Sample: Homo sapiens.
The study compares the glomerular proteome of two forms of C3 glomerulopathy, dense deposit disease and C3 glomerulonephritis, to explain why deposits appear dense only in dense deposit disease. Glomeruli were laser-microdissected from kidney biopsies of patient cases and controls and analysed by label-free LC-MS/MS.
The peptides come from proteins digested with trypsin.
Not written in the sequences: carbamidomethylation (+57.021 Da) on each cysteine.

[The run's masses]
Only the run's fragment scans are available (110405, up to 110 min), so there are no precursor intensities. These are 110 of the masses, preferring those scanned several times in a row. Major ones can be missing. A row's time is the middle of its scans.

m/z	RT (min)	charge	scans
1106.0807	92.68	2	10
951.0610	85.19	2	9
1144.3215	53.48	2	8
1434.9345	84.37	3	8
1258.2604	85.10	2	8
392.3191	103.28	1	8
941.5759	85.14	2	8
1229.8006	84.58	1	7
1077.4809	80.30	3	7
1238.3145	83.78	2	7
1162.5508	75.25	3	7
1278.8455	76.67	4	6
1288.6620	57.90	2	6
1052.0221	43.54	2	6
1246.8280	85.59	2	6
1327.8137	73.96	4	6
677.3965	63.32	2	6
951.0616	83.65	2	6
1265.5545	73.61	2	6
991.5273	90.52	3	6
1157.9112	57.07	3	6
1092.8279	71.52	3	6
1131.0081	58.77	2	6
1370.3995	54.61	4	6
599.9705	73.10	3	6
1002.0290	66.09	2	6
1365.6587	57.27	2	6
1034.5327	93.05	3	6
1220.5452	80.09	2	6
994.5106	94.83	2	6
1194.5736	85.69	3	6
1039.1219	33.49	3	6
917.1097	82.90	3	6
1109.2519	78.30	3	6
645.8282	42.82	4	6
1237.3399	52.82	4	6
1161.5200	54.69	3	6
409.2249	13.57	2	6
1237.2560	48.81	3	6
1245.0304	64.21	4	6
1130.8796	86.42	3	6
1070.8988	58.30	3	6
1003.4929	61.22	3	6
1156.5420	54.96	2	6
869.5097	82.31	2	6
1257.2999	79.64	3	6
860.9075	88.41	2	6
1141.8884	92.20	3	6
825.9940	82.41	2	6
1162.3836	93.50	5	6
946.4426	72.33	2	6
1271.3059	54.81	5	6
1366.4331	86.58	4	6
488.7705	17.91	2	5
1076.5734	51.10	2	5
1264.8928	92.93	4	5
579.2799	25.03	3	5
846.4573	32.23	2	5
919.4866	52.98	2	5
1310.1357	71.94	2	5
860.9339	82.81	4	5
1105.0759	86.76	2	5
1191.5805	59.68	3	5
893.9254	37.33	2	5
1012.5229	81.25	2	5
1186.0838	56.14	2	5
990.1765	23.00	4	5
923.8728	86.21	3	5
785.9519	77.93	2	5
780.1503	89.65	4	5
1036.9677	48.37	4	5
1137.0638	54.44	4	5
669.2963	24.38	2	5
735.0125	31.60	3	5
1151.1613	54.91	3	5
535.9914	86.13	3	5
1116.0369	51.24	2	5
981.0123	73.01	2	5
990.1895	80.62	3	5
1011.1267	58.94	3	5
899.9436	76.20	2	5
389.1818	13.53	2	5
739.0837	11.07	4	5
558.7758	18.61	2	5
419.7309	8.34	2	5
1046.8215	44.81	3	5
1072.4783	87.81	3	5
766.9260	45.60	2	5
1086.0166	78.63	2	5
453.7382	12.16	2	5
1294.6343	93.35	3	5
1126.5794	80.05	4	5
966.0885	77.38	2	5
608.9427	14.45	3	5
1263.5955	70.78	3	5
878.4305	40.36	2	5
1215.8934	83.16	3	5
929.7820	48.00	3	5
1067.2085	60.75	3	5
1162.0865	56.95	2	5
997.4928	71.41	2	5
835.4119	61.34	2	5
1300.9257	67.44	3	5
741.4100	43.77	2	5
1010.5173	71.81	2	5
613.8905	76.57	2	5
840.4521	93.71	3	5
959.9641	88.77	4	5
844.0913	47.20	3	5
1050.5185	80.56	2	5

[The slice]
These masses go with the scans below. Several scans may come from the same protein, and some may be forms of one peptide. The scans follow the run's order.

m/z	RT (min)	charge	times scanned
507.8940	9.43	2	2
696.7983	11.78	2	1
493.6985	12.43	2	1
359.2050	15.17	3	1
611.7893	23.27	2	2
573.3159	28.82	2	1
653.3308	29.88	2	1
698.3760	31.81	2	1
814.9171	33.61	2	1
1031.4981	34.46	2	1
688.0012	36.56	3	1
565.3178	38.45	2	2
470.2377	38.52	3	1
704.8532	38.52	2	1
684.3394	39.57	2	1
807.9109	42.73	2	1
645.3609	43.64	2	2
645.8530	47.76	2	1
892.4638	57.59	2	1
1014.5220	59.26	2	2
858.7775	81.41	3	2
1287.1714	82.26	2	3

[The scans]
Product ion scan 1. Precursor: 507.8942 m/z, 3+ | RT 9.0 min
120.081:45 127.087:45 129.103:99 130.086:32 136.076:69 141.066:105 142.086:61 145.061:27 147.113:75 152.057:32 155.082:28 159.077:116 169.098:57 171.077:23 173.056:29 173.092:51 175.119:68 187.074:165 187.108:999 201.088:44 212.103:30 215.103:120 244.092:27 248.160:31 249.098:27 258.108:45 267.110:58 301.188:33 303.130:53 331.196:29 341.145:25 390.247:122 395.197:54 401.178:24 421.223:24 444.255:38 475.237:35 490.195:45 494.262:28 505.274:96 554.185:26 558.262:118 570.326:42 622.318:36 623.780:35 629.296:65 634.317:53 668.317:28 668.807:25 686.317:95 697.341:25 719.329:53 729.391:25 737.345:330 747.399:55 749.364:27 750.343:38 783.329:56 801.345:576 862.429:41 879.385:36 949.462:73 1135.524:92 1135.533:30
Leading candidate: ADAEGESDLEN[Deamidated]SRK
Estimated probability: 99%
Close rivals: none found
Assignments: y1-H2O (129.103) | y1-NH3 (130.086) | y1 (147.113) | a2 (159.077) | b2 (187.074) | b3 (258.108) | y3 (390.247) | y8^2 (475.237) | y4 (505.274) | y11-H2O^2 (623.780) | y5 (634.317) | y6-H2O (729.391) | y6 (747.399) | y7 (862.429) | y8 (949.462) | y10 (1135.524)

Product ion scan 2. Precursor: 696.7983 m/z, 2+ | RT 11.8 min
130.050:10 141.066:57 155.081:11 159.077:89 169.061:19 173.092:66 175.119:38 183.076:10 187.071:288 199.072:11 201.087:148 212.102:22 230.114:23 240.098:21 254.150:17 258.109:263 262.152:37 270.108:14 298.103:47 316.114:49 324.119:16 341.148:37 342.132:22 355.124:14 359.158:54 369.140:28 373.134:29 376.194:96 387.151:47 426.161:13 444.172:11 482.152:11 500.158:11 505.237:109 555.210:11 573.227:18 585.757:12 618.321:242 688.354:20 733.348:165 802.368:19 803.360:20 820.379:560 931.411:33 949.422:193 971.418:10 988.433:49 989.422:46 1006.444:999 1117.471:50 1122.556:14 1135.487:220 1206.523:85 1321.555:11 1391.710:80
Relative to scan 1, this peptide measures about 129.08 Da lighter. Recurring here: scan 1's b2 and b3. Moved by the same mass: that scan's y4 to 376.194 (y3 here), y5 to 505.237 (y4 here), y6 to 618.321 (y5 here), y7 to 733.348 (y6 here), y8 to 820.379 (y7 here).
Leading candidate: ADAEGESDLENSR
Estimated probability: 99%
Close rivals: none found
Assignments: a2 (159.077) | b2-H2O (169.061) | int AE-CO (173.092) | y1 (175.119) | int AE-H2O (183.076) | b2 (187.071) | int AE (201.087) | a3 (230.114) | b3-H2O (240.098) | b3 (258.109) | y2 (262.152) | int DAE-H2O (298.103) | int DAE (316.114) | a4 (359.158) | b4-H2O (369.140) | int DAEG (373.134) | y3 (376.194) | b4 (387.151) | b5-H2O (426.161) | b5 (444.172) | y4 (505.237) | b6-H2O (555.210) | y5 (618.321) | y6 (733.348) | y7-H2O (802.368) | y7-NH3 (803.360) | y7 (820.379) | y8-H2O (931.411) | y8 (949.422) | y9-H2O (988.433) | y9-NH3 (989.422) | y9 (1006.444) | y10-H2O (1117.471) | y10 (1135.487) | y11 (1206.523) | y12 (1321.555)

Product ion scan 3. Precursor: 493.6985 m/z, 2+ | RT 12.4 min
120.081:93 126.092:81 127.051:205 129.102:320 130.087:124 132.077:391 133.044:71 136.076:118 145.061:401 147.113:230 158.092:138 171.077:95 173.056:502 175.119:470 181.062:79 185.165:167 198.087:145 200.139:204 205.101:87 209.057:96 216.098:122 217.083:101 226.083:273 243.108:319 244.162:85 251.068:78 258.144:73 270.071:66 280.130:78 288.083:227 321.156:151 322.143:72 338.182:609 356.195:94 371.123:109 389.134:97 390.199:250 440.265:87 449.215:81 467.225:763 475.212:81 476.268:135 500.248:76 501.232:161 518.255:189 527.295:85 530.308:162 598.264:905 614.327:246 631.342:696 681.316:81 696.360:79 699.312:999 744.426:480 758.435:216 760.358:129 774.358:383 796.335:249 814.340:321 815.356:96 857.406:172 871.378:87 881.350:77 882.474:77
Leading candidate: N[Deamidated]GDTMEYR
Estimated probability: 98%
Close rivals: none found
Assignments: Y immonium (136.076) | a2 (145.061) | y1-NH3 (158.092) | b2 (173.056) | y1 (175.119) | int DT (217.083) | b3-H2O (270.071) | b3 (288.083) | y2-NH3 (321.156) | y2 (338.182) | b4-H2O (371.123) | b4 (389.134) | y3-H2O (449.215) | y3 (467.225) | y4 (598.264) | y5 (699.312) | y6-H2O (796.335) | y6 (814.340)

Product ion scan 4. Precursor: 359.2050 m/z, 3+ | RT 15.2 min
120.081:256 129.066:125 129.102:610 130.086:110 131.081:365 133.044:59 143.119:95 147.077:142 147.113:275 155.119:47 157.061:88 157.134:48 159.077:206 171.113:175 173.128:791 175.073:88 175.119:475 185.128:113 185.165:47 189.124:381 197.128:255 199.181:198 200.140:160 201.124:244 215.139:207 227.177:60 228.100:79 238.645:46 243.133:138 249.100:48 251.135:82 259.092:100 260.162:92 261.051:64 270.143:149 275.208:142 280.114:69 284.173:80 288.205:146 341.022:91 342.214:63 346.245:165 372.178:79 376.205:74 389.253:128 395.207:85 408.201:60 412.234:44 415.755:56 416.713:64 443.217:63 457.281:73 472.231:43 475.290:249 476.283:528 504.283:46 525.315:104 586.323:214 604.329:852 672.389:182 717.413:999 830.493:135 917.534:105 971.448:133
Leading candidate: ASSLIEEAKK
Estimated probability: 99%
Close rivals: none found
Assignments: y1-H2O (129.102) | y1-NH3 (130.086) | a2 (131.081) | y1 (147.113) | b2 (159.077) | b3-H2O (228.100) | y2 (275.208) | y3 (346.245) | int IEE (372.178) | y7^2 (415.755) | int IEEA (443.217) | y4-H2O (457.281) | y4 (475.290) | y5-H2O (586.323) | y5 (604.329) | y6 (717.413) | y7 (830.493) | y8 (917.534)

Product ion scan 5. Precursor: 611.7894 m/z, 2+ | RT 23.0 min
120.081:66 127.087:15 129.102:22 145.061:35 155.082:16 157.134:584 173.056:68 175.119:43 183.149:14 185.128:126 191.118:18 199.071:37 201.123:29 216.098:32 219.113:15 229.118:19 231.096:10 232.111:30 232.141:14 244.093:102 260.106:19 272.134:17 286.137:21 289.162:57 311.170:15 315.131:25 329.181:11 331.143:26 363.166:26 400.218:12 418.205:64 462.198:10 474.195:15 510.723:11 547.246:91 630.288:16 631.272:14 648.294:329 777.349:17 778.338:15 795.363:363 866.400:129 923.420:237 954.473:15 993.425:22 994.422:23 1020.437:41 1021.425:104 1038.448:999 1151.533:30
Leading candidate: ALDGAFTEENR
Estimated probability: 99%
Close rivals: none found
Assignments: F immonium (120.081) | int DG-CO (145.061) | a2 (157.134) | int DG (173.056) | y1 (175.119) | b2 (185.128) | int AF-CO (191.118) | int LD-CO (201.123) | int EN-CO (216.098) | int AF (219.113) | int LD (229.118) | int TE (231.096) | int EN (244.093) | y2-NH3 (272.134) | y2 (289.162) | y3 (418.205) | y9-H2O^2 (510.723) | y4 (547.246) | y5-H2O (630.288) | y5-NH3 (631.272) | y5 (648.294) | y6-H2O (777.349) | y6-NH3 (778.338) | y6 (795.363) | y7 (866.400) | y8 (923.420) | y9-H2O (1020.437) | y9-NH3 (1021.425) | y9 (1038.448) | y10 (1151.533)

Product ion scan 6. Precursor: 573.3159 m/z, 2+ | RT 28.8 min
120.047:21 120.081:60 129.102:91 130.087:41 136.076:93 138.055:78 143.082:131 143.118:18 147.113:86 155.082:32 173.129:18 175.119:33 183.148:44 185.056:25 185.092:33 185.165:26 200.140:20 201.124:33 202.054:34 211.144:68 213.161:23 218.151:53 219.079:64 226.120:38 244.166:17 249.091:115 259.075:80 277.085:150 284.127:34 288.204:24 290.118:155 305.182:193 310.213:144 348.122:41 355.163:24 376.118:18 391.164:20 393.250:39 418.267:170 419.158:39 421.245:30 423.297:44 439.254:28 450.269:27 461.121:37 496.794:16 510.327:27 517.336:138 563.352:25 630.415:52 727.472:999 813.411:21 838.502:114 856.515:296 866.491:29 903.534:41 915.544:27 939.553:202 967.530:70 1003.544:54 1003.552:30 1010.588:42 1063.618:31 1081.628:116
Leading candidate: AAM[Oxidation]EPIVISAK
Estimated probability: 99%
Close rivals: none found
Assignments: y1-H2O (129.102) | y1-NH3 (130.087) | b2 (143.082) | y1 (147.113) | int PI-CO (183.148) | int IV-CO (185.165) | y2-H2O (200.140) | y2-NH3 (201.124) | int PI (211.144) | int IV (213.161) | y2 (218.151) | int AM[Oxidation] (219.079) | b3-CH4SO (226.120) | int M[Oxidation]E-CO (249.091) | int M[Oxidation]E-H2O (259.075) | int M[Oxidation]E (277.085) | b3 (290.118) | y3 (305.182) | int PIV (310.213) | int AM[Oxidation]E (348.122) | b4-CH4SO (355.163) | a4 (391.164) | y4 (418.267) | b4 (419.158) | int PIVI (423.297) | int EPIV (439.254) | int PIVIS (510.327) | y5 (517.336) | y6 (630.415) | y7 (727.472) | y8-H2O (838.502) | y8 (856.515) | y9-CH4SO (939.553) | y9 (1003.552) | y10-CH4SO (1010.588)

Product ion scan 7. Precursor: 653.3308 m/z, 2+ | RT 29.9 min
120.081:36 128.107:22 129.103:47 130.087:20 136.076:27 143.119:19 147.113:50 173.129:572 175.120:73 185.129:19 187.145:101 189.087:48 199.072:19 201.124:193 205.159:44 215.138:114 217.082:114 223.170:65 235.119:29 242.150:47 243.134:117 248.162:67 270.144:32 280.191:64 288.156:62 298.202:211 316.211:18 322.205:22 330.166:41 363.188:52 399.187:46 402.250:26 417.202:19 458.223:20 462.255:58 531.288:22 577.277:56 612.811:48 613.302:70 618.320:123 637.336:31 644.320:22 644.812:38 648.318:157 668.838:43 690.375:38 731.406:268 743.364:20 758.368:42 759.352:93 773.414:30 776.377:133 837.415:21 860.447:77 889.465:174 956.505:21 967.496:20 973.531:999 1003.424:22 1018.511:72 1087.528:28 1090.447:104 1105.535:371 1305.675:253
Leading candidate: SISELQADVDTK
Estimated probability: 99%
Close rivals: none found
Assignments: y1-H2O (129.103) | y1-NH3 (130.087) | y1 (147.113) | a2 (173.129) | b2 (201.124) | y2 (248.162) | b3-H2O (270.144) | b3 (288.156) | int ISE (330.166) | y3 (363.188) | b4-H2O (399.187) | b4 (417.202) | int SELQ (458.223) | y4 (462.255) | y5 (577.277) | p-H2O^2 (644.320) | p-NH3^2 (644.812) | y6 (648.318) | y7-H2O (758.368) | y7-NH3 (759.352) | y7 (776.377) | y8 (889.465) | y9 (1018.511) | y10-H2O (1087.528) | y10 (1105.535)

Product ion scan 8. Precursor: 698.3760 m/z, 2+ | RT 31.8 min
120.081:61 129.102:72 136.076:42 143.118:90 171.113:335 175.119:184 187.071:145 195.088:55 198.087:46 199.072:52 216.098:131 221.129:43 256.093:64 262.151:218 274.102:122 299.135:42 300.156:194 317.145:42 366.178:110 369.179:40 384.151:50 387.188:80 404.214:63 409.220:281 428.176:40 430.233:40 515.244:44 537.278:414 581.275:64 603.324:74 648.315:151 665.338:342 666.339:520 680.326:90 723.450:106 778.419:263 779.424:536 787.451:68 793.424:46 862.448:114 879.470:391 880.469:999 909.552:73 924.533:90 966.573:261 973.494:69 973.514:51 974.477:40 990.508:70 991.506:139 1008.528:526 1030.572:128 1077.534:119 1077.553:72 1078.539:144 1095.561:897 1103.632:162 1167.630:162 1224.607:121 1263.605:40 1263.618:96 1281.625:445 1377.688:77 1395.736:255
Leading candidate: VEHGSVALPAIM[Oxidation]R
Estimated probability: 90%
Close rivals: none found
Assignments: y1 (175.119) | b3 (366.178) | y5 (603.324) | y7-CH4SO (723.450) | y7 (787.451) | b8 (793.424) | y9-CH4SO (909.552) | y10-CH4SO (966.573) | y10 (1030.572) | y11-CH4SO (1103.632) | y11 (1167.630) | p (1395.736)
Likely also present: LGESQTLQQFSR, 2+, precursor 697.36. Ions: b2 (171.113) | y2 (262.151) | b3 (300.156) | b4 (387.188) | y3 (409.220) | b5 (515.244) | y4 (537.278) | y5 (665.338) | y6 (778.419) | y7 (879.470)

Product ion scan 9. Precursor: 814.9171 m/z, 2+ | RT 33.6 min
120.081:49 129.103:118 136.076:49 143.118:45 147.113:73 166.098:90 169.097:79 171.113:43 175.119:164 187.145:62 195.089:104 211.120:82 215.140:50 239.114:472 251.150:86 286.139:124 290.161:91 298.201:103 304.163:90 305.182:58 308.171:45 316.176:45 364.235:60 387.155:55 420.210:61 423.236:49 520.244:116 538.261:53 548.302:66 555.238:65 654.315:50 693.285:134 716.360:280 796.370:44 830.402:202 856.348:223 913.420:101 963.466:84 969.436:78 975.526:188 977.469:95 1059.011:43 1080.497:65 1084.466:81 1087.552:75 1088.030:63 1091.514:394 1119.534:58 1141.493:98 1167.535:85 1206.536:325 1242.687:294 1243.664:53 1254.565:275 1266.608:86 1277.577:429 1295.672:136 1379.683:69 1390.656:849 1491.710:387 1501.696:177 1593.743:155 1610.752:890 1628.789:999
Leading candidate: VGDDPAVWQLKN[Deamidated]SAK
Estimated probability: 75%
Close rivals: none found
Assignments: a2 (129.103) | y1 (147.113) | y3 (305.182) | b4 (387.155) | y4 (420.210) | y5 (548.302) | b6 (555.238) | b7 (654.315) | y8 (975.526) | y11 (1242.687)

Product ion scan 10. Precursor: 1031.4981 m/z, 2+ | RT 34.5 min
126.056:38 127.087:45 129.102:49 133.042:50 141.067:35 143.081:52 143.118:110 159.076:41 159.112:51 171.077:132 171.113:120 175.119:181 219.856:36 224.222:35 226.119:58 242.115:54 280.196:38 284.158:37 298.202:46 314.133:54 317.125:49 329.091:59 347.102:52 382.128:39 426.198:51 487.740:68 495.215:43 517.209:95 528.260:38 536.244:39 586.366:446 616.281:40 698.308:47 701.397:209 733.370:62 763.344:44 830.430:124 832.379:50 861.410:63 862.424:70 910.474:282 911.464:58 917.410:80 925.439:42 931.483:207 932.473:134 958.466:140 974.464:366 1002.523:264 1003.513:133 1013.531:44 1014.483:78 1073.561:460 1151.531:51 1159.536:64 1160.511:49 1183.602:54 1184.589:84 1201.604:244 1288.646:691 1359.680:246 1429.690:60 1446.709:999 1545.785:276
Leading candidate: AVEGCVSASQAATEDGQLLR
Estimated probability: 99%
Close rivals: none found
Assignments: C(cam) immonium (133.042) | int SA-H2O (141.067) | int AA (143.081) | a2 (143.118) | int SA (159.076) | b2 (171.113) | y1 (175.119) | int GCV (317.125) | int EGC-H2O (329.091) | int EGC (347.102) | b5 (517.209) | y5 (586.366) | b6 (616.281) | y6 (701.397) | y7 (830.430) | y8 (931.483) | y9 (1002.523) | y10 (1073.561) | y11-H2O (1183.602) | y11-NH3 (1184.589) | y11 (1201.604) | y12 (1288.646) | y13 (1359.680) | y14-NH3 (1429.690) | y14 (1446.709) | y15 (1545.785)

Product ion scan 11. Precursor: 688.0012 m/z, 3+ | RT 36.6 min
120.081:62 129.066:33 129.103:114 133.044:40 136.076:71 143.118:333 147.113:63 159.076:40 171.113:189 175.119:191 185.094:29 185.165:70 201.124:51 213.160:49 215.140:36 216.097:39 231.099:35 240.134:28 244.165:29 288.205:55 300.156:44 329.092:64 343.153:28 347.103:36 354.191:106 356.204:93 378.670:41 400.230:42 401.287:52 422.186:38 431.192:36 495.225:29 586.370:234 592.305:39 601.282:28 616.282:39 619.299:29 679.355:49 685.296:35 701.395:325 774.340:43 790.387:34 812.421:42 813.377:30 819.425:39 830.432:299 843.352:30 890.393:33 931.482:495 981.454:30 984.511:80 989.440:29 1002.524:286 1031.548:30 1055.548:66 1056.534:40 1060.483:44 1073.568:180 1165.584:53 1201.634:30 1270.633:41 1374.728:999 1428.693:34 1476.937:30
The same neutral mass as scan 10, at another charge, but 2 min later. Shared peaks include scan 10's b6, y1, y5, y6, y7, y8, y9 and y10.
Leading candidate: AVEGCVSASQAATEDGQLLR
Estimated probability: 99%
Close rivals: none found
Assignments: C(cam) immonium (133.044) | a2 (143.118) | int SA (159.076) | b2 (171.113) | y1 (175.119) | int SQ (216.097) | int TE (231.099) | y2 (288.205) | b3 (300.156) | int EGC-H2O (329.092) | int EGC (347.103) | y3 (401.287) | y5 (586.370) | y11-H2O^2 (592.305) | b6 (616.282) | b7-H2O (685.296) | y6 (701.395) | b8 (774.340) | y7-H2O (812.421) | y7 (830.432) | y8 (931.482) | y9-H2O (984.511) | b10 (989.440) | y9 (1002.524) | y10-H2O (1055.548) | y10-NH3 (1056.534) | b11 (1060.483) | y10 (1073.568) | y11 (1201.634) | y12-H2O (1270.633) | y14-H2O (1428.693)

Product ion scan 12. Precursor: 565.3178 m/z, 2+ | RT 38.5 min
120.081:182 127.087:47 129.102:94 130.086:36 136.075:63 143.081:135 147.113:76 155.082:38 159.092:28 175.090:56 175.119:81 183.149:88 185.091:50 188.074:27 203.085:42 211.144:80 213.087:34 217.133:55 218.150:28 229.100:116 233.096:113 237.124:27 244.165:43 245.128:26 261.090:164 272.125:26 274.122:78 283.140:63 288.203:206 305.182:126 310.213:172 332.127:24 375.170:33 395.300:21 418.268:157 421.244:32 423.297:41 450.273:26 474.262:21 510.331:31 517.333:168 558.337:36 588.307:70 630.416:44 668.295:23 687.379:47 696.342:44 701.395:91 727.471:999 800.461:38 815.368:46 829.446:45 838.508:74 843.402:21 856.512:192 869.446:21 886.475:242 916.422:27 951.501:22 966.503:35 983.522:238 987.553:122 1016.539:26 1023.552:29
Against scan 6, the neutral mass is about 16.00 Da lighter. The peaks in common include scan 6's y1, y2, y3, y4, y5, y6, y7 and y8. Moved by the same mass: that scan's b3 to 274.122, y9 to 987.553.
Leading candidate: AAMEPIVISAK
Estimated probability: 99%
Close rivals: none found
Assignments: y1-H2O (129.102) | y1-NH3 (130.086) | b2 (143.081) | y1 (147.113) | int AM-CO (175.090) | int PI-CO (183.149) | int AM (203.085) | int PI (211.144) | y2 (218.150) | int ME-CO (233.096) | int ME (261.090) | b3 (274.122) | y3 (305.182) | int PIV (310.213) | int AME (332.127) | y4 (418.268) | int PIVI (423.297) | int PIVIS (510.331) | y5 (517.333) | y6 (630.416) | y7 (727.471) | y8-H2O (838.508) | y8 (856.512) | b10 (983.522) | y9 (987.553)
Likely also present: FPGQLNADLR, 2+, precursor 565.80. Ions: y1 (175.119) | b2 (245.128) | y2 (288.203) | y5 (588.307) | y6 (701.395) | y7 (829.446) | b8 (843.402) | y8 (886.475)

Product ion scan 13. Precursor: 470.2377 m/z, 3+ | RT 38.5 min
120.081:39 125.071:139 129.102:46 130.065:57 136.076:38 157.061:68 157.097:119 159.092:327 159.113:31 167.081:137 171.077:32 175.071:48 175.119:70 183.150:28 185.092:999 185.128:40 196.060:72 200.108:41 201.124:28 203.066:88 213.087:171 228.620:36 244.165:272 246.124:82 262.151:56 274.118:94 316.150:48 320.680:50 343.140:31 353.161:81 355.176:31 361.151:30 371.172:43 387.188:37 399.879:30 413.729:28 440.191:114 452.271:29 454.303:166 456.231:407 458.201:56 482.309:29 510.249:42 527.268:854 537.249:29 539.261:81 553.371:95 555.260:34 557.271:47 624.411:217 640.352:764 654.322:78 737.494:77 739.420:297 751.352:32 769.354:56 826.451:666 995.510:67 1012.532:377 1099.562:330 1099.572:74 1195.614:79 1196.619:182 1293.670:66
Leading candidate: DPPSWSVLAGHSR
Estimated probability: 99%
Close rivals: none found
Assignments: W immonium (159.092) | y1 (175.119) | a2 (185.092) | int LA (185.128) | y3^2 (200.108) | b2 (213.087) | y4^2 (228.620) | int SW-CO (246.124) | y2 (262.151) | int SW (274.118) | y6^2 (320.680) | int SWS-H2O (343.140) | int PSW-H2O (353.161) | int SWS (361.151) | int PSW (371.172) | y8^2 (413.729) | y4 (456.231) | int PSWS (458.201) | y5 (527.268) | int PPSWS (555.260) | int PSWSV (557.271) | y6 (640.352) | int PPSWSV (654.322) | y7 (739.420) | b7 (769.354) | y8 (826.451) | y9-NH3 (995.510) | y9 (1012.532) | y10 (1099.562) | y11 (1196.619) | y12 (1293.670)
Likely also present: SDIAVPIPK, 2+, precursor 470.28. Ions: b2 (203.066) | y2 (244.165) | b3 (316.150) | b4 (387.188) | y4 (454.303) | y5 (553.371) | y6 (624.411) | y7 (737.494)

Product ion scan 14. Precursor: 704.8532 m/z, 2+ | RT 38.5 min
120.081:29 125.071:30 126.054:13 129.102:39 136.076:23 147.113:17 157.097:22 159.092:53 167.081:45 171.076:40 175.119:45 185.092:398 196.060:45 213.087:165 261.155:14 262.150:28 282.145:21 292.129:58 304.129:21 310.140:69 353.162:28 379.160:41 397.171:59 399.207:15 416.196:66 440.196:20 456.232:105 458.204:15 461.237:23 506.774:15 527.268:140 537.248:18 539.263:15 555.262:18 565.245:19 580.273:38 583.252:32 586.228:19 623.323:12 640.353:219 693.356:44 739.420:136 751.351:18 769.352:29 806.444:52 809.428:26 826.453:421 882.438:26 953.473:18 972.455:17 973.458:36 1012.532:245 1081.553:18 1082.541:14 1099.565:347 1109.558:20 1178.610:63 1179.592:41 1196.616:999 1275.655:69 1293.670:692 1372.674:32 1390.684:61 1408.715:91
The same neutral mass as scan 13, at another charge and at about the same time. Recurring here: scan 13's y5, y6, y7, y8, y9, y10, y11 and y12.
Leading candidate: DPPSWSVLAGHSR
Estimated probability: 99%
Close rivals: none found
Assignments: W immonium (159.092) | y1 (175.119) | a2 (185.092) | b2 (213.087) | y2 (262.150) | a3 (282.145) | b3-H2O (292.129) | b3 (310.140) | b4-H2O (379.160) | b4 (397.171) | y3 (399.207) | y4 (456.232) | int PSWS (458.204) | y9^2 (506.774) | y5 (527.268) | b5-H2O (565.245) | b5 (583.252) | y6-NH3 (623.323) | y6 (640.353) | y7 (739.420) | b7 (769.352) | y8-NH3 (809.428) | y8 (826.453) | b8 (882.438) | b9 (953.473) | y9 (1012.532) | y10-H2O (1081.553) | y10-NH3 (1082.541) | y10 (1099.565) | y11-H2O (1178.610) | y11-NH3 (1179.592) | y11 (1196.616) | y12-H2O (1275.655) | y12 (1293.670)

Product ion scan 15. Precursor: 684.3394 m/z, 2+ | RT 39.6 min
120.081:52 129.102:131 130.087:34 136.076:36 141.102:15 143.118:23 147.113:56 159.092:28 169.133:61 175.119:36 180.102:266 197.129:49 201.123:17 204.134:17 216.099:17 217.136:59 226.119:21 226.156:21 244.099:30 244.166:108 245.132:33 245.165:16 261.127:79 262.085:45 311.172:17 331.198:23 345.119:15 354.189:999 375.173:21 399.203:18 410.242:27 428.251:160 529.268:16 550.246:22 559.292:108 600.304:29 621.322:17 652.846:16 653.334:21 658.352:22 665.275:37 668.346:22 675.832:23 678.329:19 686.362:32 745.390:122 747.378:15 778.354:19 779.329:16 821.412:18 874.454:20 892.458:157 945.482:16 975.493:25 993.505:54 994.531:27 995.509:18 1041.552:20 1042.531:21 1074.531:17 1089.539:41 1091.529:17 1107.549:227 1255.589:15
Leading candidate: IM[Oxidation]NTFSVMPSPK
Estimated probability: 99%
Close rivals: none found
Assignments: F immonium (120.081) | y1-H2O (129.102) | y1-NH3 (130.087) | y1 (147.113) | b2-CH4SO (197.129) | y2-H2O (226.156) | y2 (244.166) | b2 (261.127) | b3-CH4SO (311.172) | y3 (331.198) | b3 (375.173) | y4-H2O (410.242) | y4 (428.251) | y5 (559.292) | y6 (658.352) | p-NH3^2 (675.832) | y7 (745.390) | y8-H2O (874.454) | y8 (892.458) | y9-H2O (975.493) | y9 (993.505) | y10-H2O (1089.539) | y10 (1107.549)

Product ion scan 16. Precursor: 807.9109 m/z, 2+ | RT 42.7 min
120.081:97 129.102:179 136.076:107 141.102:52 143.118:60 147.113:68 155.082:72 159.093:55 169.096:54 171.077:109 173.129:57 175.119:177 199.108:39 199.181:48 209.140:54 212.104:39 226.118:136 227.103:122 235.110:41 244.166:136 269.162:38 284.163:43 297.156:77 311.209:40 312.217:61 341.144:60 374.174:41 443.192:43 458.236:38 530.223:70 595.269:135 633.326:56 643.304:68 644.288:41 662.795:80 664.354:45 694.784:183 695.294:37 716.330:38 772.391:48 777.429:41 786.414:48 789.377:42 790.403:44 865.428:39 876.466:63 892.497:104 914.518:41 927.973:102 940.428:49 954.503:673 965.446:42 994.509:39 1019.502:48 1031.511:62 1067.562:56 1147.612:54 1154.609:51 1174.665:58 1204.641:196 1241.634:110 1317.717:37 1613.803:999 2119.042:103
Leading candidate: PEFSSIPAQISPEGR
Estimated probability: 99%
Close rivals: none found
Assignments: F immonium (120.081) | y1 (175.119) | a2 (199.108) | b2 (227.103) | int PAQ (297.156) | b3 (374.174) | b4-H2O (443.192) | y4 (458.236) | b5-H2O (530.223) | b6-H2O (643.304) | y7 (786.414) | y9 (954.503) | y11 (1154.609) | y12 (1241.634)

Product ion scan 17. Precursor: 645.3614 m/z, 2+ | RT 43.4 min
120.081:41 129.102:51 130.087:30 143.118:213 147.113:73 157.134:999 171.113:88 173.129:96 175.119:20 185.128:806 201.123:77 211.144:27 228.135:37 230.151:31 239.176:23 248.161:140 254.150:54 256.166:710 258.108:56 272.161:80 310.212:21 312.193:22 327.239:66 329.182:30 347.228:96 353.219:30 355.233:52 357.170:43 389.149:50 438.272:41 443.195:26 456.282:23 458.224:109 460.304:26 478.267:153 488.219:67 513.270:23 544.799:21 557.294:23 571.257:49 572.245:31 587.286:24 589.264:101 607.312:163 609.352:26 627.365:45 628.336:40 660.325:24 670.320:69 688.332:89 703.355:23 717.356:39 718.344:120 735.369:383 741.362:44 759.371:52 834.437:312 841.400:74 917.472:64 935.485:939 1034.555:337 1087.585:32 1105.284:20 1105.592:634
Leading candidate: AIAVTVQEMVTK
Estimated probability: 99%
Close rivals: none found
Assignments: y1-H2O (129.102) | y1-NH3 (130.087) | int AV-CO (143.118) | y1 (147.113) | a2 (157.134) | int AV (171.113) | int VT-CO (173.129) | b2 (185.128) | int VT (201.123) | int VQ (228.135) | y2-H2O (230.151) | y2 (248.161) | int AVT-H2O (254.150) | b3 (256.166) | int QE (258.108) | int AVT (272.161) | a4 (327.239) | int TVQ (329.182) | y3 (347.228) | b4 (355.233) | int QEM (389.149) | b5-H2O (438.272) | b5 (456.282) | int TVQE (458.224) | y4 (478.267) | int VQEM (488.219) | y5 (607.312) | y6-H2O (717.356) | y6-NH3 (718.344) | y6 (735.369) | y7 (834.437) | y8-H2O (917.472) | y8 (935.485) | y9 (1034.555) | y10-H2O (1087.585) | y10 (1105.592)

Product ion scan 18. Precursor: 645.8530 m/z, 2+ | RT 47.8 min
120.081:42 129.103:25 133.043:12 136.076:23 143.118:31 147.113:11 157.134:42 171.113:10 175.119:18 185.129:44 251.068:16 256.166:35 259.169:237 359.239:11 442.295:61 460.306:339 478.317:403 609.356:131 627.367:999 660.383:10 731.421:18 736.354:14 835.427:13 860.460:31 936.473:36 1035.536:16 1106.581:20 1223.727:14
Against scan 17, this peptide measures about 0.98 Da heavier. The peaks in common include scan 17's b2, b3 and y1. Moved by the same mass: scan 17's y6 to 736.354, y7 to 835.427, y8 to 936.473, y9 to 1035.536, y10 to 1106.581.
Leading candidate: AIAVTVQ[Deamidated]EMVTK
Estimated probability: 85%
Close rivals: none found
Assignments: y1-H2O (129.103) | y1 (147.113) | a2 (157.134) | b2 (185.129) | b3 (256.166) | y6 (736.354) | y7 (835.427) | y8 (936.473) | y9 (1035.536) | y10 (1106.581)

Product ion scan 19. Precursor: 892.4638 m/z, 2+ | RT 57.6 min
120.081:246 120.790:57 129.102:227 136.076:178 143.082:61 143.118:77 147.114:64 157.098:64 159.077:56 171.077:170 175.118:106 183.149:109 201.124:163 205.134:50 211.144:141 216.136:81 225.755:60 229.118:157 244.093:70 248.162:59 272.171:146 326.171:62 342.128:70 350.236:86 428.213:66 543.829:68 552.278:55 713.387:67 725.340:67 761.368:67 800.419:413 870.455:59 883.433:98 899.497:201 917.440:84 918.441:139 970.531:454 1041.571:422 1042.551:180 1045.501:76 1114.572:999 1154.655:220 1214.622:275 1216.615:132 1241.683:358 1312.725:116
Leading candidate: DLDQASLAAVSQ[Deamidated]QLAPR
Estimated probability: 50%
Close rivals: DLDQASLAAVSQQ[Deamidated]LAPR (confidence 45%)
The fragments leave the site open.
Assignments (best match): int AA (143.082) | int AS (159.077) | y1 (175.118) | a2 (201.124) | b2 (229.118) | int DQ (244.093) | y2 (272.171) | int LDQA (428.213) | y6 (713.387) | b7-H2O (725.340) | y7 (800.419) | y8 (899.497) | y9 (970.531) | y10 (1041.571) | y11 (1154.655) | y12 (1241.683) | y13 (1312.725)

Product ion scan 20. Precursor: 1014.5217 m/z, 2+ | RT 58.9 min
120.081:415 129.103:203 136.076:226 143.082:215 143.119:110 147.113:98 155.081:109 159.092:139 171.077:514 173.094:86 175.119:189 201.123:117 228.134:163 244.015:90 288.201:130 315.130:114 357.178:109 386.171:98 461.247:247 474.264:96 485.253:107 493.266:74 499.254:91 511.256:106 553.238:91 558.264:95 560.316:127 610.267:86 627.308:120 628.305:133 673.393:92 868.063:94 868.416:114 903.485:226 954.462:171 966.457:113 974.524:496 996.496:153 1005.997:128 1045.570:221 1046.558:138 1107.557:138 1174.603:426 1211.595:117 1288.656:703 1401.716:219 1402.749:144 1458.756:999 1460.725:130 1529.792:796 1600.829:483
Leading candidate: LNEAAAGLNQ[Deamidated]AATELVQASR
Estimated probability: 95%
Close rivals: none found
Assignments: int AA (143.082) | int AT-H2O (155.081) | int AT (173.094) | y1 (175.119) | b2 (228.134) | int NEA (315.130) | b3 (357.178) | y4 (461.247) | b5 (499.254) | y5 (560.316) | b7 (627.308) | y6 (673.393) | y8 (903.485) | b10-NH3 (966.457) | y9 (974.524) | p-NH3^2 (1005.997) | y10 (1045.570) | b12-H2O (1107.557) | y11 (1174.603) | y12 (1288.656) | y13 (1401.716) | y14 (1458.756) | y15 (1529.792) | y16 (1600.829)

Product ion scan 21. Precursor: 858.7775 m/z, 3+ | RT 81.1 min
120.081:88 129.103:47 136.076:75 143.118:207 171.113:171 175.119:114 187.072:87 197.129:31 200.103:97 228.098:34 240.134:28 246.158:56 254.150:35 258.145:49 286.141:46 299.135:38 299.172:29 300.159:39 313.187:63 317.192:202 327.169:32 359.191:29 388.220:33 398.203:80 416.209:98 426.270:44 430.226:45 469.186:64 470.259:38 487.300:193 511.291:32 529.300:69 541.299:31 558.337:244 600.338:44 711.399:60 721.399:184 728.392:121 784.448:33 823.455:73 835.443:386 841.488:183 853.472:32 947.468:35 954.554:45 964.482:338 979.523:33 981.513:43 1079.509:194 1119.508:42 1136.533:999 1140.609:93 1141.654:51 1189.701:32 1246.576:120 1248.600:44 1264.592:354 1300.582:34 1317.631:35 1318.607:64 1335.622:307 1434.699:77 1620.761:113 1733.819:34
Leading candidate: AVSSAIAQLLGEVAQGN[Deamidated]ENYAGIAAR
Estimated probability: 99%
Close rivals: none found
Assignments: Y immonium (136.076) | a2 (143.118) | b2 (171.113) | y1 (175.119) | int GE (187.072) | int AQ (200.103) | b3-H2O (240.134) | y2 (246.158) | b3 (258.145) | int GEV (286.141) | int VAQ (299.172) | int IAQ (313.187) | y3 (317.192) | b4-H2O (327.169) | int SSAI (359.191) | a5 (388.220) | b5-H2O (398.203) | b5 (416.209) | int IAQL (426.270) | y5 (487.300) | b6-H2O (511.291) | b6 (529.300) | y6 (558.337) | b7 (600.338) | y7 (721.399) | b8 (728.392) | b9-H2O (823.455) | y8 (835.443) | b9 (841.488) | y9-NH3 (947.468) | b10 (954.554) | y9 (964.482) | y10 (1079.509) | y11-NH3 (1119.508) | y11 (1136.533) | b12 (1140.609) | y12-H2O (1246.576) | y12 (1264.592) | y13-H2O (1317.631) | y13-NH3 (1318.607) | y13 (1335.622) | y14 (1434.699) | y16 (1620.761) | y17 (1733.819)

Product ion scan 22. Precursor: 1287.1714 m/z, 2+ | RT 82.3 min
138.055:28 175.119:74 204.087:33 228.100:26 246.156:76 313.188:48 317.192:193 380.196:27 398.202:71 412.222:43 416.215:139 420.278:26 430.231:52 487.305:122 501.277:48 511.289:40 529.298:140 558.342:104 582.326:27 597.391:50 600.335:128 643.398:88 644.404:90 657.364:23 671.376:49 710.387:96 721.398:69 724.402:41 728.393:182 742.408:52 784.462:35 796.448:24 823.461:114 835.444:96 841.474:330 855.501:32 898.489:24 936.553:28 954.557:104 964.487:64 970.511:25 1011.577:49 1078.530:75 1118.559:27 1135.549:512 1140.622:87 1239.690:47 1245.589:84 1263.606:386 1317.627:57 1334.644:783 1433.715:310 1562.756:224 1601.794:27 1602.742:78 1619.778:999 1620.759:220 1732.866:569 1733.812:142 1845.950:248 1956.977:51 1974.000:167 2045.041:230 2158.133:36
Against scan 21, this peptide measures about 0.98 Da lighter. Recurring here: scan 21's y1, y2, y3, y5, y6, y7, y8 and y9. Moved by the same mass: that scan's y10 to 1078.530, y11 to 1135.549, y12 to 1263.606, y13 to 1334.644, y14 to 1433.715.
Leading candidate: AVSSAIAQLLGEVAQGNENYAGIAAR
Estimated probability: 99%
Close rivals: none found
Assignments: y1 (175.119) | y2 (246.156) | int IAQ (313.188) | y3 (317.192) | b5-H2O (398.202) | b5 (416.215) | y5 (487.305) | b6-H2O (511.289) | b6 (529.298) | y6 (558.342) | b7-H2O (582.326) | b7 (600.335) | b8-H2O (710.387) | y7 (721.398) | b8 (728.393) | b9-H2O (823.461) | y8 (835.444) | b9 (841.474) | b10-H2O (936.553) | b10 (954.557) | y9 (964.487) | b11 (1011.577) | y10 (1078.530) | y11 (1135.549) | b12 (1140.622) | b13 (1239.690) | y12-H2O (1245.589) | y12 (1263.606) | y13-NH3 (1317.627) | y13 (1334.644) | y14 (1433.715) | y15 (1562.756) | y16-NH3 (1602.742) | y16 (1619.778) | y17 (1732.866) | y18 (1845.950) | y19-NH3 (1956.977) | y19 (1974.000) | y20 (2045.041) | y21 (2158.133)

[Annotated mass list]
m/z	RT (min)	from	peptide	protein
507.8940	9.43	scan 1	ADAEGESDLEN[Deamidated]SRK	TLN1
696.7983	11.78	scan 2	ADAEGESDLENSR	TLN1
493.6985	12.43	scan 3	N[Deamidated]GDTMEYR	TLN1
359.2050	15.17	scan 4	ASSLIEEAKK	TLN1
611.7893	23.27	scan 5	ALDGAFTEENR	TLN1
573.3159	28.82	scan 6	AAM[Oxidation]EPIVISAK	TLN1
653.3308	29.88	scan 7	SISELQADVDTK	MMRN2
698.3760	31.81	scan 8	VEHGSVALPAIM[Oxidation]R	TLN1
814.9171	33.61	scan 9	VGDDPAVWQLKN[Deamidated]SAK (uncertain)	TLN1, if the peptide is right
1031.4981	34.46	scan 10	AVEGCVSASQAATEDGQLLR	TLN1
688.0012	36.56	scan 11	AVEGCVSASQAATEDGQLLR	TLN1
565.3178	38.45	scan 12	AAMEPIVISAK	TLN1
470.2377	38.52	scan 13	DPPSWSVLAGHSR	TLN1
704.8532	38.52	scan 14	DPPSWSVLAGHSR	TLN1
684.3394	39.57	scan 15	IM[Oxidation]NTFSVMPSPK	TUBB2A (or a close relative)
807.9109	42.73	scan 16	PEFSSIPAQISPEGR	TLN1
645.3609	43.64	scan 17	AIAVTVQEMVTK	TLN1
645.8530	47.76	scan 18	AIAVTVQ[Deamidated]EMVTK	TLN1
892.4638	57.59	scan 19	DLDQASLAAVSQ[Deamidated]QLAPR (site uncertain)	TLN1
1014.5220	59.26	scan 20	LNEAAAGLNQ[Deamidated]AATELVQASR	TLN1
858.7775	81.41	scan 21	AVSSAIAQLLGEVAQGN[Deamidated]ENYAGIAAR	TLN1
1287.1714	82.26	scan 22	AVSSAIAQLLGEVAQGNENYAGIAAR	TLN1

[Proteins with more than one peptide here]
- Scans 1, 2, 3, 4, 5, 6, 8, 10, 11, 12, 13, 14, 16, 17, 18, 19, 20, 21 and 22: 14 peptides of Talin-1 (TLN1, Q9Y490). These scans cover residues 75-82, 442-454, 746-765, 842-855, 1097-1122, 1162-1171, 1242-1261, 1545-1555, 1579-1604, 1626-1638, 1674-1690 and 1863-1874 of its 2541 residues. Scan 9 may belong here too.